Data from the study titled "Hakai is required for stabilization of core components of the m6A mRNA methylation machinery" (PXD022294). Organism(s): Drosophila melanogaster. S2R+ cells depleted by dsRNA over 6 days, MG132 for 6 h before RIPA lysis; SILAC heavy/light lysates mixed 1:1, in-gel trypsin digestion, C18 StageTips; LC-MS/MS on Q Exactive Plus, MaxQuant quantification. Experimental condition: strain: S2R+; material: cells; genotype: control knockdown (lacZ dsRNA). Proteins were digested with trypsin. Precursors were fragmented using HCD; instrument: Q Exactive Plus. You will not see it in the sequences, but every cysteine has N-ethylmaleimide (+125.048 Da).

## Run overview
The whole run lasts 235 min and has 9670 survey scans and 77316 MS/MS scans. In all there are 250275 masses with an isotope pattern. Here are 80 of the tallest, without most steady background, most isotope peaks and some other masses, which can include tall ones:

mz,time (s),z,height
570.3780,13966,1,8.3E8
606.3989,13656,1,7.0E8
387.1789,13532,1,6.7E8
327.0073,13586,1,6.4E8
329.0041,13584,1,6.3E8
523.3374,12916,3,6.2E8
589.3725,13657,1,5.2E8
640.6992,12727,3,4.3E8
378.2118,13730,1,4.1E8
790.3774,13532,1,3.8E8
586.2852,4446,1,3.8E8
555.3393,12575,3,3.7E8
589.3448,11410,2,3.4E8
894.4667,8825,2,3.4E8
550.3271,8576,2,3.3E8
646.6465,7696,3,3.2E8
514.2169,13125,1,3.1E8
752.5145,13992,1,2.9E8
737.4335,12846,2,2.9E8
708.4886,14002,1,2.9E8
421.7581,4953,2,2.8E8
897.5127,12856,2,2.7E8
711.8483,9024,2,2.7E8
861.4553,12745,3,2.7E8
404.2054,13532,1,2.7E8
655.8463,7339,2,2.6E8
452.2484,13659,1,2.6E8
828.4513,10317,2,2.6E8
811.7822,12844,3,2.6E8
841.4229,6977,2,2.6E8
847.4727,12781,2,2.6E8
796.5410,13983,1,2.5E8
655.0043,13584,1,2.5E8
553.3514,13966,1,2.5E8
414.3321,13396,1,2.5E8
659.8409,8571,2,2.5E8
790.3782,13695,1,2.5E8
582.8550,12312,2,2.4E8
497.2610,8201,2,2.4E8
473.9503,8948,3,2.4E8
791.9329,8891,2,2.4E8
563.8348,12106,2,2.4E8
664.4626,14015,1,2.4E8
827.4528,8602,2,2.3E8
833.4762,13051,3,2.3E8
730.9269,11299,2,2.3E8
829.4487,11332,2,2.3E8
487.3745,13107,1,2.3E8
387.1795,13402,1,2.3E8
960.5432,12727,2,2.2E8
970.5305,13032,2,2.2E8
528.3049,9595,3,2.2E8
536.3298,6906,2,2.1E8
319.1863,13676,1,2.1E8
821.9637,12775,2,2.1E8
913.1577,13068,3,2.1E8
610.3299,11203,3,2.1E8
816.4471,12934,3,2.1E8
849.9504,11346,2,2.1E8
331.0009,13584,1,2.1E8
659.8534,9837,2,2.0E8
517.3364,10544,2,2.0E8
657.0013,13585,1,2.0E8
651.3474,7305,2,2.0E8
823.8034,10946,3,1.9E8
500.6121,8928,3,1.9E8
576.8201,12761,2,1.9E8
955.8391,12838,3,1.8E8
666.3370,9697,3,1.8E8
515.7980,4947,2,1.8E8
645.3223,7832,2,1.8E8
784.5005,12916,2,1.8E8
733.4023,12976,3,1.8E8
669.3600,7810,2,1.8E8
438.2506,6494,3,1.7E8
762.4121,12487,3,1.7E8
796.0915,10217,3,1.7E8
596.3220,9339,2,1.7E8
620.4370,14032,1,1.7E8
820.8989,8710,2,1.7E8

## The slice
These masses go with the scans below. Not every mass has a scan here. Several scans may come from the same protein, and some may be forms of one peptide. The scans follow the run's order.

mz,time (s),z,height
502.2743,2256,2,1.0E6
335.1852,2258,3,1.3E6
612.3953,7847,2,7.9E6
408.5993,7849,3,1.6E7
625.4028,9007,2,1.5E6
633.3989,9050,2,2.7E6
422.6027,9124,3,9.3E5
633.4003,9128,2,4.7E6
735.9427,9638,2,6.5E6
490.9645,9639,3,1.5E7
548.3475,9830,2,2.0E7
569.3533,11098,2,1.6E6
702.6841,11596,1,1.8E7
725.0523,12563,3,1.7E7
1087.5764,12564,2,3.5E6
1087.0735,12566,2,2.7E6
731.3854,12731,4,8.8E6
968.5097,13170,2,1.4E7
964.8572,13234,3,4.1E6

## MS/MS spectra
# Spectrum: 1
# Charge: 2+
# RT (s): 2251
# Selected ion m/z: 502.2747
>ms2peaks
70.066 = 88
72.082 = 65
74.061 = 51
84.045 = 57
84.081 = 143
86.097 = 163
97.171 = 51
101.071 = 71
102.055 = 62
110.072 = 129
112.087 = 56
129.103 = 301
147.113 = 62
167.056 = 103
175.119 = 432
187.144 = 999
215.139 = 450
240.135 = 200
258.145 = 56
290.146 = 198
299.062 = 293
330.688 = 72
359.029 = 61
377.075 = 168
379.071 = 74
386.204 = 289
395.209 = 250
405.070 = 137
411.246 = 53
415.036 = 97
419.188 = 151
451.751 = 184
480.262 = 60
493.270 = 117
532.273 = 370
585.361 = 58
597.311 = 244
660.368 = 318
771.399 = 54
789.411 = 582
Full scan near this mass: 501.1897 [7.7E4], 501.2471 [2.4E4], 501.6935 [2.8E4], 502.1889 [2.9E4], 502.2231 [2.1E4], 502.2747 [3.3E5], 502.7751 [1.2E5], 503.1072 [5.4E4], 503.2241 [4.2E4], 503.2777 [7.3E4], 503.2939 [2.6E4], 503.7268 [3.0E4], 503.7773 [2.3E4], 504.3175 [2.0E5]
Best hit: TLEKIEDR (99%)
Fragment assignments: 74.061 (a1+), 84.045 (E-H2O immonium), 84.081 (K-NH3 immonium), 86.097 (L/I immonium), 102.055 (E immonium), 112.087 (R-NH3 immonium), 175.119 (y1+), 187.144 (a2+), 215.139 (b2+), 240.135 (internal-EK-H2O), 258.145 (internal-EK), 290.146 (y2+), 330.688 (y5++), 386.204 (y6-H2O++), 395.209 (y6++), 419.188 (y3+), 451.751 (y7++), 493.270 (precursor-H2O++), 532.273 (y4+), 585.361 (b5+), 660.368 (y5+), 771.399 (y6-H2O+), 789.411 (y6+)

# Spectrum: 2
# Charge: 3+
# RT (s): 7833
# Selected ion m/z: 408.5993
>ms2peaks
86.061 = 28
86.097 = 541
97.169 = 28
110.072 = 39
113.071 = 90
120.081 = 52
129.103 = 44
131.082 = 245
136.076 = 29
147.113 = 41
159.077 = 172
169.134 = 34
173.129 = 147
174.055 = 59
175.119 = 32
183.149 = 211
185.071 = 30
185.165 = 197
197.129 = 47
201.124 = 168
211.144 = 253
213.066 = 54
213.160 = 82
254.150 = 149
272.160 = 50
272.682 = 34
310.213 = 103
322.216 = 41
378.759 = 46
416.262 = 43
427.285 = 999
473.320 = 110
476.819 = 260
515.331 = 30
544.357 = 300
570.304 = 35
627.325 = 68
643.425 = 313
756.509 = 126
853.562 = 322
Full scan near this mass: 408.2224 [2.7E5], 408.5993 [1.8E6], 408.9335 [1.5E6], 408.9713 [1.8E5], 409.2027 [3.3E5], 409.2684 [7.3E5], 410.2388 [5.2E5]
Best hit: ASIVPLVAGLRK (99%)
Fragment assignments: 86.097 (L/I immonium), 129.103 (y1-H2O+), 131.082 (a2+), 147.113 (y1+), 159.077 (b2+), 169.134 (internal-VP-CO), 173.129 (internal-SI-CO), 183.149 (internal-PL-CO), 185.165 (internal-IV-CO), 197.129 (internal-VP), 201.124 (internal-SI), 211.144 (internal-PL), 213.160 (internal-IV), 254.150 (b3-H2O+), 272.160 (b3+), 272.682 (y5++), 310.213 (internal-IVP), 322.216 (y6++), 378.759 (y7++), 427.285 (y8++), 473.320 (y4+), 476.819 (y9++), 544.357 (y5+), 643.425 (y6+), 756.509 (y7+), 853.562 (y8+)

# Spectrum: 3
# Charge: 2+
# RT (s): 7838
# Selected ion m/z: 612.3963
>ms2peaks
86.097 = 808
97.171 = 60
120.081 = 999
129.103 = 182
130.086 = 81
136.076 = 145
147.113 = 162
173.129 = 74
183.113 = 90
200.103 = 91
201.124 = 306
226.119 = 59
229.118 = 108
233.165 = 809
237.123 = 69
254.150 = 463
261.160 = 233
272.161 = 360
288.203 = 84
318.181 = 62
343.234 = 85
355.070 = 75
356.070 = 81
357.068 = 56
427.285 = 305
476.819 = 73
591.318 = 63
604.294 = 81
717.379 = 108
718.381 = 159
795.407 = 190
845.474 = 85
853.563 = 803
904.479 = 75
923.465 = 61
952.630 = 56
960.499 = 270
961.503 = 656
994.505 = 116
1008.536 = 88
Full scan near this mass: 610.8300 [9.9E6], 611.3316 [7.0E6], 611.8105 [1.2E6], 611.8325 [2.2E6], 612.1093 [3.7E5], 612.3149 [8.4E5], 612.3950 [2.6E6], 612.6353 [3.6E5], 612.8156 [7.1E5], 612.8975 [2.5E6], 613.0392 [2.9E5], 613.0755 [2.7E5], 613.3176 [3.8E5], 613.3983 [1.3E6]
Same neutral mass as scan 2, at another charge and at about the same time. Shared peaks include scan 2's b3+, y1+, y8+, y8++ and y9++.
Best hit: ASIVPLVAGLRK (90%)
Fragment assignments: 86.097 (L/I immonium), 129.103 (y1-H2O+), 130.086 (y1-NH3+), 147.113 (y1+), 254.150 (b3-H2O+), 272.161 (b3+), 427.285 (y8++), 476.819 (y9++), 853.563 (y8+), 952.630 (y9+)
Further peaks fit a co-eluting peptide: FLGSVIDNVEK, 2+, precursor 610.83. Ions: 261.160 (b2+), 318.181 (b3+), 604.294 (y5+), 717.379 (y6+), 960.499 (y9+)

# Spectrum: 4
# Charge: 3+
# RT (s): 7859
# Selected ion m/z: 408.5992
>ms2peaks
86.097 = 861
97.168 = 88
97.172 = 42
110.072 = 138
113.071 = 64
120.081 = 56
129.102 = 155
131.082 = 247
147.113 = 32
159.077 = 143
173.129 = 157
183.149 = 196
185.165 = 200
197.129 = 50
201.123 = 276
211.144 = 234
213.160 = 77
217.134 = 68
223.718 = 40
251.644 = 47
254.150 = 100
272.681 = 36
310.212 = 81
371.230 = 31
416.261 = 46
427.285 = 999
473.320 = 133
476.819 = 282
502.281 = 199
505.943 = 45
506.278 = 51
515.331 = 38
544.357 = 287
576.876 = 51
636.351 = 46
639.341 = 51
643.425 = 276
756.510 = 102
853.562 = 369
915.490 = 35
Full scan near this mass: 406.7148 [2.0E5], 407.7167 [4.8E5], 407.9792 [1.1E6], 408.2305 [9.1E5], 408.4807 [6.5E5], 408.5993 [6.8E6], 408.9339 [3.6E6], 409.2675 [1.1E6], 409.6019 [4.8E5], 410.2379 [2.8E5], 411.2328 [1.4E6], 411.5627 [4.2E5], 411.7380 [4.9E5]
Same precursor as scan 2 and at about the same time. Recurring here: scan 2's y4+, y5+, y5++, y6+, y7+, y8+, y8++ and y9++.
Best hit: ASIVPLVAGLRK (99%)
Fragment assignments: 86.097 (L/I immonium), 129.102 (y1-H2O+), 131.082 (a2+), 147.113 (y1+), 159.077 (b2+), 173.129 (internal-SI-CO), 183.149 (internal-PL-CO), 185.165 (internal-IV-CO), 197.129 (internal-VP), 201.123 (internal-SI), 211.144 (internal-PL), 213.160 (internal-IV), 254.150 (b3-H2O+), 272.681 (y5++), 310.212 (internal-IVP), 371.230 (b4+), 427.285 (y8++), 473.320 (y4+), 476.819 (y9++), 544.357 (y5+), 576.876 (y11++), 643.425 (y6+), 756.510 (y7+), 853.562 (y8+)

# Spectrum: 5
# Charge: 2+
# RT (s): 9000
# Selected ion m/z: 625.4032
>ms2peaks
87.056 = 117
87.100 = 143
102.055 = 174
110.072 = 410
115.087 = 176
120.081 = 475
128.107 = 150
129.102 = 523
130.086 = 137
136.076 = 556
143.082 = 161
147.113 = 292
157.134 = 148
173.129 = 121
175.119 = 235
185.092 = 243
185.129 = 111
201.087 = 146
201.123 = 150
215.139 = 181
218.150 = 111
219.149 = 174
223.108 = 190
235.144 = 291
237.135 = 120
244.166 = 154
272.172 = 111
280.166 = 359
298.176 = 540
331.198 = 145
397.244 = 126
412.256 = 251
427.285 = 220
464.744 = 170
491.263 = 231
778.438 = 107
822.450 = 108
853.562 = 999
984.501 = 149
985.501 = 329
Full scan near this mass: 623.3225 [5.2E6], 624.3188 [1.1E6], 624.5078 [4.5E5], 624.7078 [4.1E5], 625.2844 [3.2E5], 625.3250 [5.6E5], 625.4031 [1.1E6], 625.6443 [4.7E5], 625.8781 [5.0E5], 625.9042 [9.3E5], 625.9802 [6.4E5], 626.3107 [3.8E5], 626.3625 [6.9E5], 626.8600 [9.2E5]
Best hit: (+26)-ASIVPLVAGLRK (30%)
Fragment assignments: 129.102 (y1-H2O+), 130.086 (y1-NH3+), 147.113 (y1+), 185.092 (b2+), 280.166 (b3-H2O+), 298.176 (b3+), 397.244 (b4+), 427.285 (y8++), 853.562 (y8+)

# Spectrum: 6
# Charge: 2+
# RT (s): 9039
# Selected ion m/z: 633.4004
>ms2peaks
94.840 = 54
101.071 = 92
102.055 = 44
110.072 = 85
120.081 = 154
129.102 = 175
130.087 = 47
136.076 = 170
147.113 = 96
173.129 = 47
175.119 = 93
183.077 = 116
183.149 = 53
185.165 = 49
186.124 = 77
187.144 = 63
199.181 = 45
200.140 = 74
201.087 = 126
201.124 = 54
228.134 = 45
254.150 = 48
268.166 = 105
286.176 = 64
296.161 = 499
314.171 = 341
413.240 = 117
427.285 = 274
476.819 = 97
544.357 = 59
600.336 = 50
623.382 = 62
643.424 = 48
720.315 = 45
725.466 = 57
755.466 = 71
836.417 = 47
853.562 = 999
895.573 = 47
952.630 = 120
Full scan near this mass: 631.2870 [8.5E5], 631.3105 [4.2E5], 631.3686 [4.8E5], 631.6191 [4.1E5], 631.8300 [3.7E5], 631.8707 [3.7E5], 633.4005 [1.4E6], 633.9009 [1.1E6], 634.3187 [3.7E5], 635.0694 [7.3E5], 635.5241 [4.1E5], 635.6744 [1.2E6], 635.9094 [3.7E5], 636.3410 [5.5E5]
Compared with scan 3, the neutral mass is about 42.01 Da heavier. Recurring here: scan 3's y1+, y8+, y8++, y9+ and y9++. Shifted by that mass: that scan's b3+ to 314.171.
Best hit: (ac)-ASIVPLVAGLRK (80%)
Fragment assignments: 129.102 (y1-H2O+), 130.087 (y1-NH3+), 147.113 (y1+), 173.129 (internal-SI-CO), 183.077 (b2-H2O+), 201.087 (b2+), 201.124 (internal-SI), 228.134 (internal-VAG), 286.176 (a3+), 296.161 (b3-H2O+), 314.171 (b3+), 413.240 (b4+), 427.285 (y8++), 476.819 (y9++), 544.357 (y5+), 623.382 (b6+), 643.424 (y6+), 853.562 (y8+), 952.630 (y9+)

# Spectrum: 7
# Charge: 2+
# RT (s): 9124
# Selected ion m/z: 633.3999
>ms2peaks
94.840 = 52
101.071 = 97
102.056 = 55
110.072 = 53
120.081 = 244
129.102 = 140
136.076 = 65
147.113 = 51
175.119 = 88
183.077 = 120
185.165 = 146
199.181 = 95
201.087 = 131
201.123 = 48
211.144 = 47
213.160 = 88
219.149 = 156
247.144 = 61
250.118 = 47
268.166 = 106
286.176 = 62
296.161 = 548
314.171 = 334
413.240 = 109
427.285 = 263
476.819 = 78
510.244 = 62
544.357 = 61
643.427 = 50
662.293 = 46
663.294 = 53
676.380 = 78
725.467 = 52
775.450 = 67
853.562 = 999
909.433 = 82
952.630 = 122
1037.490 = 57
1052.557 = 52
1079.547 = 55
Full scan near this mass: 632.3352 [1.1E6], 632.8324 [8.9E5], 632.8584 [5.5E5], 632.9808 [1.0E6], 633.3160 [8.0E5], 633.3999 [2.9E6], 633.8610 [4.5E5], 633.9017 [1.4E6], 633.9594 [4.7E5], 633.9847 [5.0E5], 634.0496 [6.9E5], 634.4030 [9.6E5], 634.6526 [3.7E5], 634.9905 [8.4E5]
Against scan 3, this peptide measures about 42.01 Da heavier. Recurring here: that scan's y1+, y8+, y8++, y9+ and y9++. Shifted by that mass: scan 3's b3+ to 314.171.
Best hit: (ac)-ASIVPLVAGLRK (80%)
Fragment assignments: 129.102 (y1-H2O+), 147.113 (y1+), 183.077 (b2-H2O+), 185.165 (internal-IV-CO), 201.087 (b2+), 201.123 (internal-SI), 211.144 (internal-PL), 213.160 (internal-IV), 286.176 (a3+), 296.161 (b3-H2O+), 314.171 (b3+), 413.240 (b4+), 427.285 (y8++), 476.819 (y9++), 544.357 (y5+), 643.427 (y6+), 853.562 (y8+), 952.630 (y9+)

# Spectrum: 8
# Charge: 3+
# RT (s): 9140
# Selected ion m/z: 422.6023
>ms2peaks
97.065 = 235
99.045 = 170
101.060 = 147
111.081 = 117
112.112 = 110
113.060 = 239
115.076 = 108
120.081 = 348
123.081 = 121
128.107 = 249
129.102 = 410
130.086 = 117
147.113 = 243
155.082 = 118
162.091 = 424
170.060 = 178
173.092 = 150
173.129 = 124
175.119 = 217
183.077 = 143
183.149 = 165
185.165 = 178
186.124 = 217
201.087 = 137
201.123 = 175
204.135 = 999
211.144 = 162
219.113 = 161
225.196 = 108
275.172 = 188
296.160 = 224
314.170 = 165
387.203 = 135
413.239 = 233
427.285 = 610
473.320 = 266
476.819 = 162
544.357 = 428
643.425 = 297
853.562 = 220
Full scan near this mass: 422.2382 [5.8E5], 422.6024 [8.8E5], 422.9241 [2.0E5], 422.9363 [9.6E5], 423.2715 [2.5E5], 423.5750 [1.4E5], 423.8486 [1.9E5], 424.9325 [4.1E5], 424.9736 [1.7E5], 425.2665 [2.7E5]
Relative to scan 3, this peptide measures about 42.01 Da heavier. The peaks in common include scan 3's y1+, y8+, y8++ and y9++. Shifted by that mass: that scan's b3+ to 314.170.
Best hit: (ac)-ASIVPLVAGLRK (80%)
Fragment assignments: 129.102 (y1-H2O+), 130.086 (y1-NH3+), 147.113 (y1+), 173.092 (a2+), 183.077 (b2-H2O+), 201.087 (b2+), 296.160 (b3-H2O+), 314.170 (b3+), 413.239 (b4+), 427.285 (y8++), 473.320 (y4+), 476.819 (y9++), 544.357 (y5+), 643.425 (y6+), 853.562 (y8+)

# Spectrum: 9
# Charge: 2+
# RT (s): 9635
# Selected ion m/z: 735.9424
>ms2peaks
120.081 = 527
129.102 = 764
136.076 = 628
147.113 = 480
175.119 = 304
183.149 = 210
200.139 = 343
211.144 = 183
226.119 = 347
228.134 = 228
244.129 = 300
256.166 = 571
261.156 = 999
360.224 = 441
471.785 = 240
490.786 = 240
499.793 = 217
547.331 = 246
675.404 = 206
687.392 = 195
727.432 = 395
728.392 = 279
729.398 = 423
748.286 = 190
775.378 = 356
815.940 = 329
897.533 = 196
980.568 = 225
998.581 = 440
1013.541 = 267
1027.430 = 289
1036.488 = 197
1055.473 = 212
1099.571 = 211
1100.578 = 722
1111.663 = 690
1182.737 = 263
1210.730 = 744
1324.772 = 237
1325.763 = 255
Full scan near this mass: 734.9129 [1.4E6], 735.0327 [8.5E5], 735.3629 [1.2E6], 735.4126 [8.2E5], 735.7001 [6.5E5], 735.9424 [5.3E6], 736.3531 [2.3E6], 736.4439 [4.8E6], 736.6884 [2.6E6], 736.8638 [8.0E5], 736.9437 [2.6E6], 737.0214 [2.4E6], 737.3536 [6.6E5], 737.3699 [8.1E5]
Best hit: NLGFRVPLTIVNK (99%)
Fragment assignments: 120.081 (F immonium), 129.102 (y1-H2O+), 147.113 (y1+), 183.149 (internal-PL-CO), 200.139 (a2+), 211.144 (internal-PL), 228.134 (b2+), 244.129 (y2-NH3+), 261.156 (y2+), 360.224 (y3+), 490.786 (b9-H2O++), 499.793 (b9++), 547.331 (b10-H2O++), 687.392 (b6+), 727.432 (precursor-NH3++), 897.533 (b8+), 980.568 (b9-H2O+), 998.581 (b9+), 1111.663 (b10+), 1182.737 (a11+), 1210.730 (b11+), 1324.772 (b12+)

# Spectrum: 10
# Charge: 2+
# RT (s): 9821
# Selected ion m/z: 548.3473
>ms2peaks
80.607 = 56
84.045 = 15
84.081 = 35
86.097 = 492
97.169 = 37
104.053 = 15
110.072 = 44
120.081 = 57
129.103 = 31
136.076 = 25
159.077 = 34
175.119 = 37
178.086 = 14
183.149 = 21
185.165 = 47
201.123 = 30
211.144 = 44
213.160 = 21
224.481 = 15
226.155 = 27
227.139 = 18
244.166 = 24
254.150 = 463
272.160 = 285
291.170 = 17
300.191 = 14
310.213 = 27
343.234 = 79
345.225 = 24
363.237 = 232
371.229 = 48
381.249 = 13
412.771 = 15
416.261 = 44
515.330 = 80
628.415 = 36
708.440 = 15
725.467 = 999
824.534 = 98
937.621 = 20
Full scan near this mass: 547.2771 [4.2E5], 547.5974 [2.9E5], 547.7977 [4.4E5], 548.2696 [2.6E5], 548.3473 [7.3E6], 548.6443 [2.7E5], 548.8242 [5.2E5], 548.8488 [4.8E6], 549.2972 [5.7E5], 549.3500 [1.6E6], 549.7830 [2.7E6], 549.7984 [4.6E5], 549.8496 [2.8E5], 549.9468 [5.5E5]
Relative to scan 4, the neutral mass is about 128.10 Da lighter. Recurring here: that scan's b2+ and b4+. Shifted by that mass: that scan's y4+ to 345.225 (y3+ here), y5+ to 416.261 (y4+ here), y6+ to 515.330 (y5+ here), y7+ to 628.415 (y6+ here), y8+ to 725.467 (y7+ here).
Best hit: ASIVPLVAGLR (99%)
Fragment assignments: 86.097 (L/I immonium), 159.077 (b2+), 175.119 (y1+), 183.149 (internal-PL-CO), 185.165 (internal-IV-CO), 201.123 (internal-SI), 211.144 (internal-PL), 213.160 (internal-IV), 244.166 (a3+), 254.150 (b3-H2O+), 272.160 (b3+), 300.191 (internal-SIV), 310.213 (internal-IVP), 343.234 (a4+), 345.225 (y3+), 363.237 (y7++), 371.229 (b4+), 381.249 (internal-PLVA), 412.771 (y8++), 416.261 (y4+), 515.330 (y5+), 628.415 (y6+), 708.440 (y7-NH3+), 725.467 (y7+), 824.534 (y8+), 937.621 (y9+)

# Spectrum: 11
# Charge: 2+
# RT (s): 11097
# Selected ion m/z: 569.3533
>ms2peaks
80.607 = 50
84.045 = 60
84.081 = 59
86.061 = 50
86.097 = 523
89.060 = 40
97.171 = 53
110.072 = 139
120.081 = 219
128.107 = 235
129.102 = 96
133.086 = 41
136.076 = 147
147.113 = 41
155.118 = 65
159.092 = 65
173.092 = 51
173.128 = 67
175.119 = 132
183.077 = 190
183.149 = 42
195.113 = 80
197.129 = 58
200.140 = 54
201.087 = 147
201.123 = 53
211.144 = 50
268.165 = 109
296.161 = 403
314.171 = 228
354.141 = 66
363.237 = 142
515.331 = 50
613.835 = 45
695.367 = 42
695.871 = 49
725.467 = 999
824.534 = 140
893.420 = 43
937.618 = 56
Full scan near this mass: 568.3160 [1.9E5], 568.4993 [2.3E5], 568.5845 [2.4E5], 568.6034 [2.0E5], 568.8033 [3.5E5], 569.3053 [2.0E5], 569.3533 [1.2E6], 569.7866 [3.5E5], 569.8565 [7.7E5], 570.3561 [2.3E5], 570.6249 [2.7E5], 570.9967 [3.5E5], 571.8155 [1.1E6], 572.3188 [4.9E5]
Relative to scan 10, the neutral mass is about 42.01 Da heavier. Shared peaks include that scan's y1+, y5+, y7+, y7++, y8+ and y9+. Shifted by that mass: scan 10's b2+ to 201.087, b3+ to 314.171.
Best hit: (ac)-ASIVPLVAGLR (80%)
Fragment assignments: 86.061 (a1+), 86.097 (L/I immonium), 173.092 (a2+), 173.128 (internal-SI-CO), 175.119 (y1+), 183.077 (b2-H2O+), 183.149 (internal-PL-CO), 197.129 (internal-VP), 201.087 (b2+), 201.123 (internal-SI), 211.144 (internal-PL), 296.161 (b3-H2O+), 314.171 (b3+), 363.237 (y7++), 515.331 (y5+), 725.467 (y7+), 824.534 (y8+), 937.618 (y9+)

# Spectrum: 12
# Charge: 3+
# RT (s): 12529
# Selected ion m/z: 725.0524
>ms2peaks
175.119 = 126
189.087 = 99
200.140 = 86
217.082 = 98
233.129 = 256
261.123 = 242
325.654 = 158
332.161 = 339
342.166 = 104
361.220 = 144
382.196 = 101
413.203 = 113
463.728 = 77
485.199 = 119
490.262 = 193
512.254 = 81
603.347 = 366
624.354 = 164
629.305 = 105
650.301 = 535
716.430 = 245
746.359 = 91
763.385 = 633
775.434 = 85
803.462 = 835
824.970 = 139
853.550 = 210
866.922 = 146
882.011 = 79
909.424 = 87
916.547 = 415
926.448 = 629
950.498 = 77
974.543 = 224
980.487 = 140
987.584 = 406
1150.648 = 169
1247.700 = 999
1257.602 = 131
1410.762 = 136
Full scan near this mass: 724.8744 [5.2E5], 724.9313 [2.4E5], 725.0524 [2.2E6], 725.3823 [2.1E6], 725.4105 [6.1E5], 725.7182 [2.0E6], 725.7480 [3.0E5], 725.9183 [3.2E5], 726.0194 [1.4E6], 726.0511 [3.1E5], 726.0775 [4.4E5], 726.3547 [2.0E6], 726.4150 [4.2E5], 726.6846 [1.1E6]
Best hit: AHQANQIYPYAISLIESVR (99%)
Fragment assignments: 175.119 (y1+), 189.087 (internal-ES-CO), 217.082 (internal-ES), 233.129 (internal-YP-CO), 261.123 (internal-YP), 325.654 (b6++), 332.161 (internal-PYA), 361.220 (y3+), 382.196 (b7++), 463.728 (b8++), 490.262 (y4+), 512.254 (b9++), 603.347 (y5+), 624.354 (y11++), 629.305 (b11++), 650.301 (b6+), 716.430 (y6+), 746.359 (b7-NH3+), 763.385 (b7+), 803.462 (y7+), 909.424 (b8-NH3+), 916.547 (y8+), 926.448 (b8+), 987.584 (y9+), 1150.648 (y10+), 1247.700 (y11+), 1257.602 (b11+), 1410.762 (y12+)

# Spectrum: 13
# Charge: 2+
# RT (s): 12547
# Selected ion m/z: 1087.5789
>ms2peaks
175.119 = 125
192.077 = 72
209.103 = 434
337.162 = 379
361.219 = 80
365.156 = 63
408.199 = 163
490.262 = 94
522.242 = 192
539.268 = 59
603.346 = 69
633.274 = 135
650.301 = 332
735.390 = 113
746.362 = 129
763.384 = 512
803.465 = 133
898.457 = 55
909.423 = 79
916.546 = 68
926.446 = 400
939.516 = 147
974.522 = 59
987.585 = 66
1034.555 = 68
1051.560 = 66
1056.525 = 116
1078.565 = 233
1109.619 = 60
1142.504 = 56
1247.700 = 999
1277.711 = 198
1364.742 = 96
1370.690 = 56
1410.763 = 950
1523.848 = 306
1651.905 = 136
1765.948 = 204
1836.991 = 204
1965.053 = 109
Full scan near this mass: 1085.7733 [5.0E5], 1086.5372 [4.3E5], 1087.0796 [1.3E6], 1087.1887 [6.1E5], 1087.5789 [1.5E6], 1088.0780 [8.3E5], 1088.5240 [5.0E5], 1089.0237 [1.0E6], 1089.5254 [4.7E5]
Best hit: AHQANQIYPYAISLIESVR with an M+1 precursor (99%)
Fragment assignments: 175.119 (y1+), 209.103 (b2+), 337.162 (b3+), 361.219 (y3+), 408.199 (b4+), 490.262 (y4+), 522.242 (b5+), 603.346 (y5+), 633.274 (b6-NH3+), 650.301 (b6+), 735.390 (a7+), 746.362 (b7-NH3+), 763.384 (b7+), 803.465 (y7+), 898.457 (b16-NH3++), 909.423 (b8-NH3+), 916.546 (y8+), 926.446 (b8+), 974.522 (y17-NH3++), 987.585 (y9+), 1051.560 (y18++), 1078.565 (precursor-NH3++), 1247.700 (y11+), 1370.690 (b12+), 1410.763 (y12+), 1523.848 (y13+), 1651.905 (y14+), 1765.948 (y15+), 1836.991 (y16+), 1965.053 (y17+)

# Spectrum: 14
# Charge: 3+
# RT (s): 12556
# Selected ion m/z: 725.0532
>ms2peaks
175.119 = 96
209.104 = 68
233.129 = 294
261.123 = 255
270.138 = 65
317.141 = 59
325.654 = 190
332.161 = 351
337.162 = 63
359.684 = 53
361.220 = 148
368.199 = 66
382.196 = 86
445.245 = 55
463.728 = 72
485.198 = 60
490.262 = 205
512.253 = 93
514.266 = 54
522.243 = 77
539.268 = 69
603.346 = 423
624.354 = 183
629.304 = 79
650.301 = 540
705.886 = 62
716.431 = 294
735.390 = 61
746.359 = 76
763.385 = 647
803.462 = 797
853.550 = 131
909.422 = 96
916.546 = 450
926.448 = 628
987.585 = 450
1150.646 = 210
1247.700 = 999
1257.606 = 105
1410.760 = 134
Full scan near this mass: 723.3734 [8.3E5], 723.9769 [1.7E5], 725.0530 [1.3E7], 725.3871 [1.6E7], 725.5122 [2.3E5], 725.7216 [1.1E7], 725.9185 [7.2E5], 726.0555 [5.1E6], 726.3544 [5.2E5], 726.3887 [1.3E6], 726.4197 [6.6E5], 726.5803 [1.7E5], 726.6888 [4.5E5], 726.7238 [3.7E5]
Same precursor as scan 12 and at about the same time. The peaks in common include scan 12's y6+, y7+, y8+, y9+, y10+, y11+, y11++ and y12+.
Best hit: AHQANQIYPYAISLIESVR (99%)
Fragment assignments: 175.119 (y1+), 209.104 (b2+), 233.129 (internal-YP-CO), 261.123 (internal-YP), 317.141 (b6-NH3++), 325.654 (b6++), 332.161 (internal-PYA), 337.162 (b3+), 361.220 (y3+), 382.196 (b7++), 445.245 (internal-PYAI), 463.728 (b8++), 490.262 (y4+), 512.253 (b9++), 522.243 (b5+), 603.346 (y5+), 624.354 (y11++), 629.304 (b11++), 650.301 (b6+), 705.886 (y12++), 716.431 (y6+), 735.390 (a7+), 746.359 (b7-NH3+), 763.385 (b7+), 803.462 (y7+), 909.422 (b8-NH3+), 916.546 (y8+), 926.448 (b8+), 987.585 (y9+), 1150.646 (y10+), 1247.700 (y11+), 1257.606 (b11+), 1410.760 (y12+)

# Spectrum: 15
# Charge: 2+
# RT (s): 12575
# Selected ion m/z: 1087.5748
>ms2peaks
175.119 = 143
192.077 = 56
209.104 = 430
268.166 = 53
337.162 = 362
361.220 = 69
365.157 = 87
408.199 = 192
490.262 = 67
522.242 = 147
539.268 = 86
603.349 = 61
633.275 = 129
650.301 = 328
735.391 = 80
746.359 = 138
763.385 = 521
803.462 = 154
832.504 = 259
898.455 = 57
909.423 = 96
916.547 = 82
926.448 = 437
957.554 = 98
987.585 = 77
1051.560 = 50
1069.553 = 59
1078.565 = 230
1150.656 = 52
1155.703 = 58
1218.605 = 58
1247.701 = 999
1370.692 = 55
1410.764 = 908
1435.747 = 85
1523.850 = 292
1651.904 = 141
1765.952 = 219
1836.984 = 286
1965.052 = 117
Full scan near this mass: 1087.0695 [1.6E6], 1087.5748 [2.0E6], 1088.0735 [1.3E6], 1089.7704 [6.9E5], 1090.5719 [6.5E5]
Best hit: AHQANQIYPYAISLIESVR with an M+1 precursor (99%)
Fragment assignments: 175.119 (y1+), 209.104 (b2+), 337.162 (b3+), 361.220 (y3+), 408.199 (b4+), 490.262 (y4+), 522.242 (b5+), 603.349 (y5+), 633.275 (b6-NH3+), 650.301 (b6+), 735.391 (a7+), 746.359 (b7-NH3+), 763.385 (b7+), 803.462 (y7+), 898.455 (b16-NH3++), 909.423 (b8-NH3+), 916.547 (y8+), 926.448 (b8+), 987.585 (y9+), 1051.560 (y18++), 1078.565 (precursor-NH3++), 1150.656 (y10+), 1247.701 (y11+), 1370.692 (b12+), 1410.764 (y12+), 1523.850 (y13+), 1651.904 (y14+), 1765.952 (y15+), 1836.984 (y16+), 1965.052 (y17+)

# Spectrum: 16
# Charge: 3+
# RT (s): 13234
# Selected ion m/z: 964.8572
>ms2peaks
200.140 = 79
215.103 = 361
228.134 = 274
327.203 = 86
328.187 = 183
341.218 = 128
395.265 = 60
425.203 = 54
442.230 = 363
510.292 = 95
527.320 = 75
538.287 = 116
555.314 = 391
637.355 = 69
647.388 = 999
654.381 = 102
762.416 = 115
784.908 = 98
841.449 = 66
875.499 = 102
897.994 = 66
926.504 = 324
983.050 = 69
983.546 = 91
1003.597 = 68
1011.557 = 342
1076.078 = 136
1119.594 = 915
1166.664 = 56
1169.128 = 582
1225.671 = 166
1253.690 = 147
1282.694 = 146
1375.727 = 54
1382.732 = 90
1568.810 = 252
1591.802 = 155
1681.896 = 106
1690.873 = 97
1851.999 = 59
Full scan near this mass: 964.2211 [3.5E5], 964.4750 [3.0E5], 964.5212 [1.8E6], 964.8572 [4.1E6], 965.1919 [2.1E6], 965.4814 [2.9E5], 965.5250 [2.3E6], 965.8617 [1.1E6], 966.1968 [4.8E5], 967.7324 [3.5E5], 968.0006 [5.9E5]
Best hit: DVLNLVSEGIGLIWESYKLDPYVIR with an M+1 precursor (99%)
Fragment assignments: 200.140 (internal-LN-CO), 215.103 (b2+), 228.134 (internal-LN), 327.203 (internal-VLN), 328.187 (b3+), 341.218 (internal-LNL), 425.203 (b4-NH3+), 442.230 (b4+), 527.320 (a5+), 538.287 (b5-NH3+), 555.314 (b5+), 637.355 (b6-NH3+), 647.388 (y5+), 654.381 (b6+), 762.416 (y6+), 784.908 (y12++), 841.449 (y13++), 875.499 (y7+), 897.994 (y14++), 926.504 (y15++), 983.050 (y16++), 983.546 (y16++ isotope), 1003.597 (y8+), 1011.557 (y17++), 1076.078 (y18++), 1119.594 (y19++), 1166.664 (y9+), 1169.128 (y20++), 1225.671 (y21++), 1253.690 (y10+), 1282.694 (y22++), 1382.732 (y11+), 1568.810 (y12+), 1681.896 (y13+), 1851.999 (y15+)

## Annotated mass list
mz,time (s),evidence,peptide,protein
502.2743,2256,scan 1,TLEKIEDR,Dhc64C
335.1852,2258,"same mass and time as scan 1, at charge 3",TLEKIEDR,Dhc64C
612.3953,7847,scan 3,ASIVPLVAGLRK,Dhc64C
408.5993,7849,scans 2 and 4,ASIVPLVAGLRK,Dhc64C
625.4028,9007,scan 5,(+26)-ASIVPLVAGLRK (only a guess),"Dhc64C, if the peptide is right"
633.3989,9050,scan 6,(ac)-ASIVPLVAGLRK (uncertain),"Dhc64C, if the peptide is right"
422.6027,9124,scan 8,(ac)-ASIVPLVAGLRK (uncertain),"Dhc64C, if the peptide is right"
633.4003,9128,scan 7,(ac)-ASIVPLVAGLRK (uncertain),"Dhc64C, if the peptide is right"
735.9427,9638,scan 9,NLGFRVPLTIVNK,Dhc64C
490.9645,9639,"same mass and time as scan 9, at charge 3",NLGFRVPLTIVNK,Dhc64C
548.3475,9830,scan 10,ASIVPLVAGLR,Dhc64C
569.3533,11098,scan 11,(ac)-ASIVPLVAGLR (uncertain),"Dhc64C, if the peptide is right"
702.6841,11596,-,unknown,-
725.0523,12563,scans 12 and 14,AHQANQIYPYAISLIESVR,Dhc64C
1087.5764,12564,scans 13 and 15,AHQANQIYPYAISLIESVR with an M+1 precursor,Dhc64C
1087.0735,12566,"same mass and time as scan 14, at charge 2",AHQANQIYPYAISLIESVR,Dhc64C
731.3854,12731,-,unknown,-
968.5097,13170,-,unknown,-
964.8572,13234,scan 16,DVLNLVSEGIGLIWESYKLDPYVIR with an M+1 precursor,Dhc64C

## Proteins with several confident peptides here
- Scans 1, 2, 3, 4, 9, 10, 12, 13, 14, 15 and 16: 6 peptides of Dynein heavy chain, cytoplasmic (Dhc64C, P37276). These scans cover residues 749-780 and 785-829 of its 4639 residues. Scans 5, 6, 7, 8 and 11 may belong here too.